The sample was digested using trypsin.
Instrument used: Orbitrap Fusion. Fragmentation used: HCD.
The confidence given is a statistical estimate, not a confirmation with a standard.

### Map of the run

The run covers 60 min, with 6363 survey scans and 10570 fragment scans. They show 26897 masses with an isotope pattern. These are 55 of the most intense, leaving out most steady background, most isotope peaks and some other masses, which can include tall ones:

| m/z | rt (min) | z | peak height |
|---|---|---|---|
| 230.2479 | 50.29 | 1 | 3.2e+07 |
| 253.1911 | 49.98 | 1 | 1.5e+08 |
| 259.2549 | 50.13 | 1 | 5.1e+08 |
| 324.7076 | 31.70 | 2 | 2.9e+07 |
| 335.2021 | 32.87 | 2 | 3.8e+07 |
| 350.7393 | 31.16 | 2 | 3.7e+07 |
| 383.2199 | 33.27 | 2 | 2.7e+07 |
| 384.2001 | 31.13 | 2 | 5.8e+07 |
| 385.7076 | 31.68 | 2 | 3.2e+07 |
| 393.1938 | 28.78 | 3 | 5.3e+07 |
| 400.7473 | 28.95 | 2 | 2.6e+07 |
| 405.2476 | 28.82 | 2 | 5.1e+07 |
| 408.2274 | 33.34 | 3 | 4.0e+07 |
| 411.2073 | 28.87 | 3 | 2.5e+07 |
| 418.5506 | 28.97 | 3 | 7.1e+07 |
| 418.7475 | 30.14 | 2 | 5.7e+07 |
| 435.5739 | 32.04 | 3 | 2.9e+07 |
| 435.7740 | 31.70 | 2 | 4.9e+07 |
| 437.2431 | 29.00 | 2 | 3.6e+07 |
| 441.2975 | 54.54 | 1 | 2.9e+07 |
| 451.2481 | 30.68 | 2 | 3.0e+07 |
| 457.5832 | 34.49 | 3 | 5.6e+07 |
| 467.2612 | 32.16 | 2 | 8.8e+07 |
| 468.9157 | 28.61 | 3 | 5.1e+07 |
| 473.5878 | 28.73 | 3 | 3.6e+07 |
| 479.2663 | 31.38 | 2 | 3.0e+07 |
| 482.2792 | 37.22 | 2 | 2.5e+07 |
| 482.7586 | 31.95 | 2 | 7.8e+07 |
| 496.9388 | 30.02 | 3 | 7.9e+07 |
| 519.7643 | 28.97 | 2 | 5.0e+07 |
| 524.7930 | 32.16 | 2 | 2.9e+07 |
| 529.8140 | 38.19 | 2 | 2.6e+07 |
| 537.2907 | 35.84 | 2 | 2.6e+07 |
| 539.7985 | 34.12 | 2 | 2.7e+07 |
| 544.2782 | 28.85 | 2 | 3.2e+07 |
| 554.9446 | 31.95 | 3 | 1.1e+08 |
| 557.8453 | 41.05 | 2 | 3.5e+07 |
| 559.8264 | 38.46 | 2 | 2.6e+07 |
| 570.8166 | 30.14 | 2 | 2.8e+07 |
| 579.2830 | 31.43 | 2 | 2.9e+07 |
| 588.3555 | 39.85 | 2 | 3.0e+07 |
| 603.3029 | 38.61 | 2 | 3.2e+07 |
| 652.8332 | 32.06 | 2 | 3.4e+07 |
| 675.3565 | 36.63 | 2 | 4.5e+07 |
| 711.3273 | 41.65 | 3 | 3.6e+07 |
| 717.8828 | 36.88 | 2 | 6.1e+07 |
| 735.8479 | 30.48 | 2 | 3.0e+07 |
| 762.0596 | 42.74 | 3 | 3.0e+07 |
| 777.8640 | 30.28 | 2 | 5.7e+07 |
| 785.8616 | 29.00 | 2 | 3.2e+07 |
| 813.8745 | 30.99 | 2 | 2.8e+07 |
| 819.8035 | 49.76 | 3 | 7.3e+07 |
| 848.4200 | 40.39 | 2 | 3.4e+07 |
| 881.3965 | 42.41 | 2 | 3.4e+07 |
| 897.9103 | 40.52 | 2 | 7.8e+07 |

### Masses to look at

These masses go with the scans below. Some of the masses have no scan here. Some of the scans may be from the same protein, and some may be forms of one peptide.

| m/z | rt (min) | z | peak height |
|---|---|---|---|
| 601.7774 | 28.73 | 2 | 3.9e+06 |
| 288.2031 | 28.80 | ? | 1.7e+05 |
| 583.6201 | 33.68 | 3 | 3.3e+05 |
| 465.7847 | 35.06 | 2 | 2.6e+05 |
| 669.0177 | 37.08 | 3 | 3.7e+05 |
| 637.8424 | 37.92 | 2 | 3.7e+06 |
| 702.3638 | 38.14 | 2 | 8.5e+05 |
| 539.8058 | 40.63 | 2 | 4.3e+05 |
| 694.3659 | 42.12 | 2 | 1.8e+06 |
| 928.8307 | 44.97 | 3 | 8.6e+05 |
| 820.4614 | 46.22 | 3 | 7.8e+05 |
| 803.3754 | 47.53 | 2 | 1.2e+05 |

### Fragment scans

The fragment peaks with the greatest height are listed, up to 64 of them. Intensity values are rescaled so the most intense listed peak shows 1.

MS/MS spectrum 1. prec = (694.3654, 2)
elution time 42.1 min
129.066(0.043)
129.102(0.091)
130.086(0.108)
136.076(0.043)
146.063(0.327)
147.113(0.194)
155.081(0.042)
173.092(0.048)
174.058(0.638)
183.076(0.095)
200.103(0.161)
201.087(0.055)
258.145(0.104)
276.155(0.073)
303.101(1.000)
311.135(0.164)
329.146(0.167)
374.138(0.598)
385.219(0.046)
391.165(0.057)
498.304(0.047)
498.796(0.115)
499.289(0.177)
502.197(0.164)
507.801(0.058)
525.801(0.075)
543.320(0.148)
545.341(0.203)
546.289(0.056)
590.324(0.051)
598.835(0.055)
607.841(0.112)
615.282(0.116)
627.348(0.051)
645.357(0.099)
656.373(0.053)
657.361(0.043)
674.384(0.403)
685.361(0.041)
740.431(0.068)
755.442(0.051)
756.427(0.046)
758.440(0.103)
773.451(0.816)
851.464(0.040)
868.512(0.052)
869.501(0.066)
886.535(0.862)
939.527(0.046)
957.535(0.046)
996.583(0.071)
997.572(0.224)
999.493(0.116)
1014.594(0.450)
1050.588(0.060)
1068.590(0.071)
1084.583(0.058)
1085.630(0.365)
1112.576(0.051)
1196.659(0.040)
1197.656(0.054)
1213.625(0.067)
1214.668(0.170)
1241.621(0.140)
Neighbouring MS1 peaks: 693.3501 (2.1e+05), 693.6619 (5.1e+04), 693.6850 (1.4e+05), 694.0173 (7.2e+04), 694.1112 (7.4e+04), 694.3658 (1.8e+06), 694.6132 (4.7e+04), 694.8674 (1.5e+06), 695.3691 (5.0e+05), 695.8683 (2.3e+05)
Best match: (ac)-MEAQLVERLEK (0.99)
Peak labels: 303.101 [b2], 886.535 [y7], 773.451 [y6], 174.058 [b1], 374.138 [b3], 1014.594 [y8], 674.384 [y5], 1085.630 [y9], 146.063 [a1], 997.572 [y8-NH3], 545.341 [y4], 147.113 [y1], 499.289 [y8-NH3++], 1214.668 [y10], 329.146 [int. EAQ], 311.135 [int. EAQ-H2O], 502.197 [b4], 200.103 [int. AQ], 543.320 [y9++], 1241.621 [b10], 615.282 [b5], 999.493 [b8], 498.796 [y8-H2O++], 607.841 [y10++], 130.086 [y1-NH3], 258.145 [y2-H2O], 183.076 [int. EA-H2O], 129.102 [y1-H2O], 276.155 [y2], 996.583 [y8-H2O], 1213.625 [a10], 869.501 [y7-NH3], 507.801 [y8++], 1084.583 [a9], 201.087 [int. EA], 598.835 [y10-H2O++], 1197.656 [y10-NH3], 656.373 [y5-H2O], 1112.576 [b9], 755.442 [y6-H2O], 173.092 [int. EA-CO], 498.304 [int. LVER], 756.427 [y6-NH3], 385.219 [int. VER], 657.361 [y5-NH3], 685.361 [p-H2O++], 1196.659 [y10-H2O]

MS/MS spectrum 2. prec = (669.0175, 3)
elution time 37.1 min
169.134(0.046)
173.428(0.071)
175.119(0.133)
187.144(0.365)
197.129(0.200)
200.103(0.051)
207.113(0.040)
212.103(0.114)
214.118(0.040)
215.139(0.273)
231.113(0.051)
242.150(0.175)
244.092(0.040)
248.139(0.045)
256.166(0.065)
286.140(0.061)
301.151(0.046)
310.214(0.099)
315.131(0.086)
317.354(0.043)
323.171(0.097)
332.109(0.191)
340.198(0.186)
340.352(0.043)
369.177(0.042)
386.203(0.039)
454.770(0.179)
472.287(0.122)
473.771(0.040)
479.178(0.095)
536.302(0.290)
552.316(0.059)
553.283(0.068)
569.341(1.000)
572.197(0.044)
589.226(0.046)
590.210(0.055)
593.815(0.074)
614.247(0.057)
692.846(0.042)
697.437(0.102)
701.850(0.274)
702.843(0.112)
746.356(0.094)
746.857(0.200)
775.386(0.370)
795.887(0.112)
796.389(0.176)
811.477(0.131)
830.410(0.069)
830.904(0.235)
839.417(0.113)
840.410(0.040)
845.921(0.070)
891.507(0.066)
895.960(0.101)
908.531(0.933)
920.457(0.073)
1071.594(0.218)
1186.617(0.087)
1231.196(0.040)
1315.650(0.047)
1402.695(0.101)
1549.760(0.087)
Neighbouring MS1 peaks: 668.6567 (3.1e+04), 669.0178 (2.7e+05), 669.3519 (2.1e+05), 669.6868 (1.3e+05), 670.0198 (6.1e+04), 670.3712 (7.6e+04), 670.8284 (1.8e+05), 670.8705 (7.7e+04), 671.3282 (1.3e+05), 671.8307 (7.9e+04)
Best match: LTLQFSEDYPNKPPTVR (0.99)
Peak labels: 569.341 [y5], 908.531 [y8], 775.386 [y13++], 187.144 [a2], 536.302 [y9++], 701.850 [y12++], 215.139 [b2], 830.904 [y14-NH3++], 1071.594 [y9], 197.129 [b2-H2O], 332.109 [int. SED], 340.198 [int. PNK], 454.770 [y8++], 242.150 [int. LQ], 175.119 [y1], 811.477 [y7], 472.287 [y4], 212.103 [int. PN], 839.417 [y14++], 697.437 [y6], 895.960 [y15++], 1402.695 [y12], 310.214 [b3-H2O], 479.178 [int. FSED], 1549.760 [y13], 1186.617 [y10], 593.815 [y10++], 830.410 [y14-H2O++], 891.507 [y8-NH3], 552.316 [y5-NH3], 692.846 [y12-H2O++]

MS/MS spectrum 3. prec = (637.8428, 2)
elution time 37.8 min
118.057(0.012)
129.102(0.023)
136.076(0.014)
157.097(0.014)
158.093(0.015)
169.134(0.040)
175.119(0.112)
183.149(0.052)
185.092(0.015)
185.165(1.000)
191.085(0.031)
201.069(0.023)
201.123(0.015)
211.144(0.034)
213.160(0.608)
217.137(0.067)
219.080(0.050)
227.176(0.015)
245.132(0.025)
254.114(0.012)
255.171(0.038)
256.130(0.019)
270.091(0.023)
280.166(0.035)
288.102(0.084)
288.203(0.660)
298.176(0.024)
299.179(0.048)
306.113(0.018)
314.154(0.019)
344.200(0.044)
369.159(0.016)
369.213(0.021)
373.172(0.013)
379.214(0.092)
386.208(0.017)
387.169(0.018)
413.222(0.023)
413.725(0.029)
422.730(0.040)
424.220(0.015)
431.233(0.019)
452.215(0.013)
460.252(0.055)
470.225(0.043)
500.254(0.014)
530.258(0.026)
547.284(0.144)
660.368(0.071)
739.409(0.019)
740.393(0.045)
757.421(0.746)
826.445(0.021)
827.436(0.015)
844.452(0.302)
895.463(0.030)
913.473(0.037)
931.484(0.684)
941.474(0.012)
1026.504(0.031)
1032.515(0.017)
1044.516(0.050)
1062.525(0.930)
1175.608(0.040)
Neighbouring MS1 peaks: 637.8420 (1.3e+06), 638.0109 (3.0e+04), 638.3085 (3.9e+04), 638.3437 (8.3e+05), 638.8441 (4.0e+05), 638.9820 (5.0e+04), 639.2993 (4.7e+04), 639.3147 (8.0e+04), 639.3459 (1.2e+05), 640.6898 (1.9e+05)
Best match: VIM(ox)ASPLSGDLR (0.40); or VIMSAP(ox)LSGDLR (0.35)
Peak labels, assuming the first: 185.165 [a2], 1062.525 [y10], 757.421 [y7], 288.203 [y2], 213.160 [b2], 844.452 [y8], 547.284 [y5], 175.119 [y1], 379.214 [y7++], 288.102 [int. M(ox)AS-H2O], 660.368 [y6], 460.252 [y4], 183.149 [int. PL-CO], 1044.516 [y10-H2O], 219.080 [int. M(ox)A], 740.393 [y7-NH3], 470.225 [int. PLSGD], 1175.608 [y11], 422.730 [y8++], 280.166 [int. SPL-H2O], 211.144 [int. PL], 191.085 [int. M(ox)A-CO], 413.725 [y8-H2O++], 530.258 [y5-NH3], 298.176 [int. SPL], 413.222 [b4-H2O], 369.213 [int. ASPL], 826.445 [y8-H2O], 739.409 [y7-H2O], 256.130 [int. ASP], 431.233 [b4], 306.113 [int. M(ox)AS], 158.093 [y1-NH3], 185.092 [int. SP], 201.123 [int. LS], 500.254 [b5-H2O], 157.097 [int. SP-CO], 373.172 [int. LSGD]

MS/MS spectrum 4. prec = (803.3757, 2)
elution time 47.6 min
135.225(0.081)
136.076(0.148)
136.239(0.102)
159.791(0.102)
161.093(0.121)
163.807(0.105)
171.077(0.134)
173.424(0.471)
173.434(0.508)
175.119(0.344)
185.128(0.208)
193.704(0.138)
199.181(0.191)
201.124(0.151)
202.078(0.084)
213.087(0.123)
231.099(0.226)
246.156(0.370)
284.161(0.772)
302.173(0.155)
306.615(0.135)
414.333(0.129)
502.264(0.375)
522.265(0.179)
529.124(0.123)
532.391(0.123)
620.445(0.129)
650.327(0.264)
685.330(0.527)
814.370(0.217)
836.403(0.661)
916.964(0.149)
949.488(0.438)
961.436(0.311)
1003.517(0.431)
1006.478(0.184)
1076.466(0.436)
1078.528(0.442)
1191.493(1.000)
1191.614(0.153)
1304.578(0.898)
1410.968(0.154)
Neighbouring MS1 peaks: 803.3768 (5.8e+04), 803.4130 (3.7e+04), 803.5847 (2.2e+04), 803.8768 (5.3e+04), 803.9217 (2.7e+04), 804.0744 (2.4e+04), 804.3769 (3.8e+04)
Best match: TSILDDFEFYEAR (0.98)
Peak labels: 1191.493 [y9], 1304.578 [y10], 284.161 [b3-H2O], 685.330 [y5], 1076.466 [y8], 246.156 [y2], 175.119 [y1], 961.436 [y7], 814.370 [y6], 302.173 [b3], 201.124 [int. SI], 136.076 [Y immonium], 171.077 [b2-H2O], 161.093 [a2]

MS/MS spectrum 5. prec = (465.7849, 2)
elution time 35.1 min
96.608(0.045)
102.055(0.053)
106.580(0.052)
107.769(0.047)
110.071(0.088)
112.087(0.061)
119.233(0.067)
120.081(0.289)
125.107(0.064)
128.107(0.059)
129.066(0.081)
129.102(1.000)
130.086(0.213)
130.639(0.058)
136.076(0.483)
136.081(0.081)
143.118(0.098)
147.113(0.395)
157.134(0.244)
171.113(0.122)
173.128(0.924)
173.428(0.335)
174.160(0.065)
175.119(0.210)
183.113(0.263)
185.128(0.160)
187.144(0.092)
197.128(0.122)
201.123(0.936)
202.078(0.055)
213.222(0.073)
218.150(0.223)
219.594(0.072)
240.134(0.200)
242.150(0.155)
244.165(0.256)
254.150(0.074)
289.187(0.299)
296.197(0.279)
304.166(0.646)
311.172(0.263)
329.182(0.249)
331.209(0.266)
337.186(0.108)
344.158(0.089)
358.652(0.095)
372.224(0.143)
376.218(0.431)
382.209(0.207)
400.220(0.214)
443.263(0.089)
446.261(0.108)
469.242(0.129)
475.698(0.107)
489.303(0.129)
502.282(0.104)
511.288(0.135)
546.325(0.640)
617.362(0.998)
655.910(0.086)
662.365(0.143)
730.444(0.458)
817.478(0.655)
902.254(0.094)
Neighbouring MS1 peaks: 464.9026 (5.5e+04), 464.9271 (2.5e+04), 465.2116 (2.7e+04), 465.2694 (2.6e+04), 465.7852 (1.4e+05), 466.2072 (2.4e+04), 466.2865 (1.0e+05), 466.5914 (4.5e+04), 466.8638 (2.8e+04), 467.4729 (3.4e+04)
Best match: ISLAGLSAAK (0.99)
Peak labels: 129.102 [y1-H2O], 617.362 [y7], 201.123 [b2], 173.128 [a2], 817.478 [y9], 546.325 [y6], 730.444 [y8], 376.218 [y4], 147.113 [y1], 289.187 [y3], 296.197 [b3-H2O], 183.113 [b2-H2O], 329.182 [int. SLAG], 157.134 [int. LA-CO], 218.150 [y2], 130.086 [y1-NH3], 185.128 [int. LA], 242.150 [int. LAG], 489.303 [y5], 171.113 [int. GL], 143.118 [int. GL-CO], 129.066 [int. AG]

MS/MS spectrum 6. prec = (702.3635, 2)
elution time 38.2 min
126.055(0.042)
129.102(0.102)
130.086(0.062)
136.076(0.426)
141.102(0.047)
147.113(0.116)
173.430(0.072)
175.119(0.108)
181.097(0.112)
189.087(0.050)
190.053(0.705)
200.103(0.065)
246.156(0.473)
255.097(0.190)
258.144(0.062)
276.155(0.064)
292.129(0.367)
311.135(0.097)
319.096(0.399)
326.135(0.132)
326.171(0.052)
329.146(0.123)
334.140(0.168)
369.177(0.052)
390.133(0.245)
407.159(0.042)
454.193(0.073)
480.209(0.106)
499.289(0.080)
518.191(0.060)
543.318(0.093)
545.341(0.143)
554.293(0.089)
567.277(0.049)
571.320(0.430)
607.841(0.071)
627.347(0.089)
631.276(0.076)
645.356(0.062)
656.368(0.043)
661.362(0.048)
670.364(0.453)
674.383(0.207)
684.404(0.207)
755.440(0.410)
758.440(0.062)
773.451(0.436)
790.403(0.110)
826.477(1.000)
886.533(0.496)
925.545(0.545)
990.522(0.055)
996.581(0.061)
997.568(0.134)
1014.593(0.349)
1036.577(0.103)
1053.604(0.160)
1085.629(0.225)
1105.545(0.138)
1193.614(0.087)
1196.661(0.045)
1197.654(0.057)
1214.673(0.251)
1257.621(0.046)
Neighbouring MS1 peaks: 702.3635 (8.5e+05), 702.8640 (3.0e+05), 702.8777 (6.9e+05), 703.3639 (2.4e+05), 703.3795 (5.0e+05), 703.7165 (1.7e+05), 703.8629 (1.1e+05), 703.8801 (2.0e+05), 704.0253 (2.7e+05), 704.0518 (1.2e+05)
Relative to scan 1, the neutral mass is about 16.00 Da heavier. The peaks in common include that scan's y5, y6, y7, y8, y9, y9++, y10 and y10++. Moved by the same mass: that scan's b1 to 190.053, b2 to 319.096, b3 to 390.133, b4 to 518.191, b5 to 631.276.
Best match: (ac)-M(ox)EAQLVERLEK (0.99)
Peak labels: 190.053 [b1], 886.533 [y7], 670.364 [p-CH4SO++], 773.451 [y6], 755.440 [y6-H2O], 319.096 [b2], 1014.593 [y8], 1214.673 [y10], 390.133 [b3], 1085.629 [y9], 674.383 [y5], 255.097 [b2-CH4SO], 545.341 [y4], 997.568 [y8-NH3], 326.135 [b3-CH4SO], 329.146 [int. EAQ], 147.113 [y1], 129.102 [y1-H2O], 311.135 [int. EAQ-H2O], 543.318 [y9++], 1193.614 [b10-CH4SO], 499.289 [y8-NH3++], 631.276 [b5], 454.193 [b4-CH4SO], 607.841 [y10++], 200.103 [int. AQ], 276.155 [y2], 130.086 [y1-NH3], 258.144 [y2-H2O], 996.581 [y8-H2O], 518.191 [b4], 1197.654 [y10-NH3], 567.277 [b5-CH4SO], 1257.621 [b10], 1196.661 [y10-H2O], 656.368 [y5-H2O]
Probable co-eluting peptide: STYQVAALPLDAR [z=2] - 175.119 [y1], 189.087 [b2], 246.156 [y2], 480.209 [b4], 571.320 [y5], 684.404 [y6], 826.477 [y8], 925.545 [y9], 1053.604 [y10]

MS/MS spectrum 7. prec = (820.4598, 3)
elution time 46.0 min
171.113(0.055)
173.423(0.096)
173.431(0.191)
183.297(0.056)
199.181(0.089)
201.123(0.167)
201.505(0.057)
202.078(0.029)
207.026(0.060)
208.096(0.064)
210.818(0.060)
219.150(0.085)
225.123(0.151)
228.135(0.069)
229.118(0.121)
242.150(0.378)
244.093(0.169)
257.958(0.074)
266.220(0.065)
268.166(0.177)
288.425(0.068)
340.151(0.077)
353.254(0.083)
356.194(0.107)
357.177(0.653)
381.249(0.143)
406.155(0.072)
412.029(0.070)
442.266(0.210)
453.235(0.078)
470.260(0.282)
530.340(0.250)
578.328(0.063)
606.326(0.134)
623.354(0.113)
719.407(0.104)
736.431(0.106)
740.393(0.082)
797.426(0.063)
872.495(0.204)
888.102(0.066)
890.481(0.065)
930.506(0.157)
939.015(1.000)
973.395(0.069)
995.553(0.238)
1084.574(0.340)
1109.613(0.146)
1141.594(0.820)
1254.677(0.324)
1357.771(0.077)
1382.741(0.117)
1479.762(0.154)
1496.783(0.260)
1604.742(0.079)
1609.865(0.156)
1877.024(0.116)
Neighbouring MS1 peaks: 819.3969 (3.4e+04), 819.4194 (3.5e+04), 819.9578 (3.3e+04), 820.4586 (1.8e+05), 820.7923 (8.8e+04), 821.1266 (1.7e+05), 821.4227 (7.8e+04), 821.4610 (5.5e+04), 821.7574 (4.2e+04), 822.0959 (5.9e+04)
Best match: LQDILPGIINQLGPDNLDNLRK (0.99)
Peak labels: 939.015 [y17++], 1141.594 [y10], 357.177 [b3], 242.150 [b2], 1084.574 [y9], 1254.677 [y11], 470.260 [b4], 1496.783 [y13], 530.340 [y4], 995.553 [y18++], 442.266 [a4], 872.495 [y7], 268.166 [int. LPG], 244.093 [int. QD], 201.123 [int. DI-CO], 930.506 [y17-NH3++], 1609.865 [y14], 1479.762 [y13-NH3], 225.123 [b2-NH3], 1109.613 [y20++], 381.249 [int. ILPG], 229.118 [int. DI], 1382.741 [y12], 1877.024 [y17], 623.354 [int. PGIINQ], 356.194 [int. INQ], 719.407 [b7-H2O], 453.235 [b4-NH3], 340.151 [b3-NH3], 1357.771 [b13-H2O], 228.135 [int. IN], 890.481 [y16++], 171.113 [int. GI]

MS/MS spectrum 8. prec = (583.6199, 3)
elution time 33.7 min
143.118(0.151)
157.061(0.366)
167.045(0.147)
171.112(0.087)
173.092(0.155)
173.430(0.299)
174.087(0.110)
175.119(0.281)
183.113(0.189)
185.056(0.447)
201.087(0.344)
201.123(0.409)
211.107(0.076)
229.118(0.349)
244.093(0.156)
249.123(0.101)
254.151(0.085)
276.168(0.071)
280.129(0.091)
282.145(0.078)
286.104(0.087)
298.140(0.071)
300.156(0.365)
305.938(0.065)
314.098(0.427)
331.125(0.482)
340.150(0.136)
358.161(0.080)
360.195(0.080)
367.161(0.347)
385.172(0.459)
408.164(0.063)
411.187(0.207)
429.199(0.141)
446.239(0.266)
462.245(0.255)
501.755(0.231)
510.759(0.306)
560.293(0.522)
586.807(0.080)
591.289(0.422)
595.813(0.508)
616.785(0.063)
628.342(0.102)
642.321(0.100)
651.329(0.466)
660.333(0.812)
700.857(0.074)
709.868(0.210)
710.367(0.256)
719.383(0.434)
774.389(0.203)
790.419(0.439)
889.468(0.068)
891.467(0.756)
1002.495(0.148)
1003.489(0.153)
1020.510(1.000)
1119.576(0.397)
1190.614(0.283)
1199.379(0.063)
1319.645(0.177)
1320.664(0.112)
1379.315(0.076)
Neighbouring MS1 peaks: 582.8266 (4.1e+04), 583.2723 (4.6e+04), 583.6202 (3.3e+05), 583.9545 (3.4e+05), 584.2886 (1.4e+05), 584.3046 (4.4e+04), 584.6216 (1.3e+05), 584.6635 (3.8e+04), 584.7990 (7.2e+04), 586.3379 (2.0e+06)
Best match: SNEVEAVETAKEWTR (0.99)
Peak labels: 1020.510 [y8], 660.333 [y11++], 891.467 [y7], 560.293 [y9++], 595.813 [y10++], 331.125 [b3], 651.329 [y11-H2O++], 185.056 [b2-NH3], 790.419 [y6], 719.383 [y5], 314.098 [b3-NH3], 591.289 [y4], 201.123 [int. EV-CO], 1119.576 [y9], 300.156 [int. VEA], 229.118 [int. EV], 201.087 [int. EA], 510.759 [y8++], 1190.614 [y10], 175.119 [y1], 446.239 [y7++], 710.367 [y12++ isotope], 462.245 [y3], 501.755 [y8-H2O++], 709.868 [y12++], 774.389 [y13++], 244.093 [int. NE], 173.092 [int. TA], 1003.489 [y8-NH3], 143.118 [int. AV-CO], 1002.495 [y8-H2O], 429.199 [int. EVEA], 340.150 [int. EVE-H2O], 174.087 [a2], 171.112 [int. AV], 358.161 [int. EVE], 360.195 [y5++], 586.807 [y10-H2O++], 282.145 [int. VEA-H2O], 211.107 [int. EV-H2O], 700.857 [y12-H2O++], 276.168 [y2]

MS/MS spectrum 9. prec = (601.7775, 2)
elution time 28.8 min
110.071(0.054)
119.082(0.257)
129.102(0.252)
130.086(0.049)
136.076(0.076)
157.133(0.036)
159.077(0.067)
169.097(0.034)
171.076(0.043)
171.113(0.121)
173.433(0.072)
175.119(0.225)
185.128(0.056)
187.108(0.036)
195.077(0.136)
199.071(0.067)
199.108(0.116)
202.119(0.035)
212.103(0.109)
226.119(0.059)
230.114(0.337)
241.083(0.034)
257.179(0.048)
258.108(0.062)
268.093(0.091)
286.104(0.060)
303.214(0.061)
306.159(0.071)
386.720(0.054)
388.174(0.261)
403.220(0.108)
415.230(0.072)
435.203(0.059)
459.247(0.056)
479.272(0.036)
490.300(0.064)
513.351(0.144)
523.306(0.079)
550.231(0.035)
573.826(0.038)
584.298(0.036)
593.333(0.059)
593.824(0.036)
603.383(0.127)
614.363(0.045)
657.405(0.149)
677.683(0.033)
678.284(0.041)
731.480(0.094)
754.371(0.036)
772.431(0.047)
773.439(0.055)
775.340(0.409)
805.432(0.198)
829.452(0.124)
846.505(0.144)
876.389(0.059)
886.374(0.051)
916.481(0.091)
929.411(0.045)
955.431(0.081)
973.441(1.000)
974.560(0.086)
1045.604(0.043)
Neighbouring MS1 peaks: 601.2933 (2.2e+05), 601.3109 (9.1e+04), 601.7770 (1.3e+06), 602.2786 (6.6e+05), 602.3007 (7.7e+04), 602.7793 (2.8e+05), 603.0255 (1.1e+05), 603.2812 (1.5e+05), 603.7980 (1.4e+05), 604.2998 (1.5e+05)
Best match: TQPTPQDEMR (0.99)
Peak labels: 973.441 [y8], 775.340 [y6], 230.114 [b2], 388.174 [y6++], 175.119 [y1], 171.113 [int. PT-CO], 199.108 [int. PT], 212.103 [b2-H2O], 955.431 [y8-H2O], 306.159 [y2], 876.389 [y7], 435.203 [y3], 226.119 [int. QP], 678.284 [y5], 202.119 [a2], 550.231 [y4]

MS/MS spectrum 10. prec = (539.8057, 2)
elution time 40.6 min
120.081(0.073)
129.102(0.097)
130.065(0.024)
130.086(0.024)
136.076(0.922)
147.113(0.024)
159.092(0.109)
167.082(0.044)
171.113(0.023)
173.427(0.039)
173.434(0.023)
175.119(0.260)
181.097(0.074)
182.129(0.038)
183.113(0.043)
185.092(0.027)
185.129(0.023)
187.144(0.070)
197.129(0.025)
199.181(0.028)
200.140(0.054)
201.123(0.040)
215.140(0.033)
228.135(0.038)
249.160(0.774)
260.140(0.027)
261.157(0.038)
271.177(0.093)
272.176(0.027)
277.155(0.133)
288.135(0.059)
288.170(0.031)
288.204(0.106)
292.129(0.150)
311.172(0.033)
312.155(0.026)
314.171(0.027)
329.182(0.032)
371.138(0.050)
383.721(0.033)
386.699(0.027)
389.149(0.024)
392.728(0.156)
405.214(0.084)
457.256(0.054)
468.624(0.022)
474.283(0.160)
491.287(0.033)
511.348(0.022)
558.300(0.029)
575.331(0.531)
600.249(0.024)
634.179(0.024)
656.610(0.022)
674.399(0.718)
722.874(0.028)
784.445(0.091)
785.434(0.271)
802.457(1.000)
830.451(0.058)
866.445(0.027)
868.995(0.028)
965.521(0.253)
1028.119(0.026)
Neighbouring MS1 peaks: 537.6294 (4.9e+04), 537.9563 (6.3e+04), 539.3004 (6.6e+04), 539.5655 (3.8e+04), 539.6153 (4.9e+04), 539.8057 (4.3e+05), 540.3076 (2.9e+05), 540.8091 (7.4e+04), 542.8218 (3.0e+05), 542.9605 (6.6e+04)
Best match: LYQVTWLR (0.99)
Peak labels: 802.457 [y6], 136.076 [Y immonium], 249.160 [a2], 674.399 [y5], 575.331 [y4], 785.434 [y6-NH3], 175.119 [y1], 965.521 [y7], 474.283 [y3], 392.728 [y6-H2O++], 292.129 [int. YQ], 277.155 [b2], 159.092 [W immonium], 288.204 [y2], 271.177 [y2-NH3], 784.445 [y6-H2O], 405.214 [b3], 288.135 [int. TW], 457.256 [y3-NH3], 200.140 [int. QV-CO], 183.113 [int. VT-H2O], 201.123 [int. VT], 228.135 [int. QV], 311.172 [int. QVT-H2O], 329.182 [int. QVT], 288.170 [y4++], 558.300 [y4-NH3], 260.140 [int. TW-CO]

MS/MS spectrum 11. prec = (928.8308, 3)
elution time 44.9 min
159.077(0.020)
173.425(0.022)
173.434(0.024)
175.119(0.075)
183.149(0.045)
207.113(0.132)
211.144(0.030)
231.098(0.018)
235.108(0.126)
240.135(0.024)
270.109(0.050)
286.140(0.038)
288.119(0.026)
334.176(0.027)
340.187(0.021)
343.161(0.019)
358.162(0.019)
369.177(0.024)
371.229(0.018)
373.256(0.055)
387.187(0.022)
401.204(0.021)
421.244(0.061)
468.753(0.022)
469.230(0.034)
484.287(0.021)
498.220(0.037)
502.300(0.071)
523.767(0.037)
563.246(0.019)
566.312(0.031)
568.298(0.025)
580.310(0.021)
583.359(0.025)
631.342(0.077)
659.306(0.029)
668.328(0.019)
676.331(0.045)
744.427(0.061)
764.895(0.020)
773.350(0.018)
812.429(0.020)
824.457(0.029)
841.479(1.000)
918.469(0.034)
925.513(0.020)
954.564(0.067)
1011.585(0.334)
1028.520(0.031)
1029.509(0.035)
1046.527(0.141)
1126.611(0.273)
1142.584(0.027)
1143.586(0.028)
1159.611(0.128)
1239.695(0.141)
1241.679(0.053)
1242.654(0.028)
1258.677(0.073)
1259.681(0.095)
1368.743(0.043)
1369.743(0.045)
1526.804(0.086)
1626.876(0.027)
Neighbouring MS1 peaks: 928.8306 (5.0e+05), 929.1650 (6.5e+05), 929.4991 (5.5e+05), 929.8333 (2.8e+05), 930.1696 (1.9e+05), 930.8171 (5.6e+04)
Best match: AYVDNLNKQIVGTELDGLPLEEVVR (0.99)
Peak labels: 841.479 [y7], 1011.585 [y9], 1126.611 [y10], 1239.695 [y11], 1046.527 [b9], 207.113 [a2], 1159.611 [b10], 235.108 [b2], 1259.681 [b11 isotope], 1526.804 [y14], 631.342 [y5], 175.119 [y1], 1258.677 [b11], 502.300 [y4], 954.564 [y8], 421.244 [y7++], 744.427 [y6], 373.256 [y3], 270.109 [int. GTE-H2O], 1369.743 [y12 isotope], 676.331 [b6], 183.149 [int. LP-CO], 1368.743 [y12], 286.140 [int. LDG], 523.767 [b9++], 1029.509 [b9-NH3], 918.469 [b8], 469.230 [int. PLEE], 1028.520 [b9-H2O], 211.144 [int. LP], 824.457 [y7-NH3], 659.306 [b6-NH3], 1143.586 [b10-NH3 isotope], 334.176 [b3], 1142.584 [b10-NH3], 288.119 [int. GTE], 568.298 [int. PLEEV], 387.187 [int. VGTE], 580.310 [b10++], 401.204 [int. GTEL], 340.187 [int. PLE], 484.287 [y4-H2O], 159.077 [int. GT], 563.246 [b5], 343.161 [int. DNL], 358.162 [int. ELD], 371.229 [int. IVGT], 773.350 [b7-NH3], 231.098 [int. TE]

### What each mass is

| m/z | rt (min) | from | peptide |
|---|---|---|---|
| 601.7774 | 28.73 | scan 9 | TQPTPQDEMR |
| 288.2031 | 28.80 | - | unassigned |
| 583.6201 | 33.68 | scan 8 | SNEVEAVETAKEWTR |
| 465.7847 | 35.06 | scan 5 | ISLAGLSAAK |
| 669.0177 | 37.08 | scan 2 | LTLQFSEDYPNKPPTVR |
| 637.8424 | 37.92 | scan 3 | VIM(ox)ASPLSGDLR (only a guess) |
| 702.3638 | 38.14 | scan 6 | (ac)-M(ox)EAQLVERLEK |
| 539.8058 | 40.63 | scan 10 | LYQVTWLR |
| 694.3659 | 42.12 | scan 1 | (ac)-MEAQLVERLEK |
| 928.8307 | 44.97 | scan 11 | AYVDNLNKQIVGTELDGLPLEEVVR |
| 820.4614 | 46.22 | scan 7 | LQDILPGIINQLGPDNLDNLRK |
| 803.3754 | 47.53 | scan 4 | TSILDDFEFYEAR |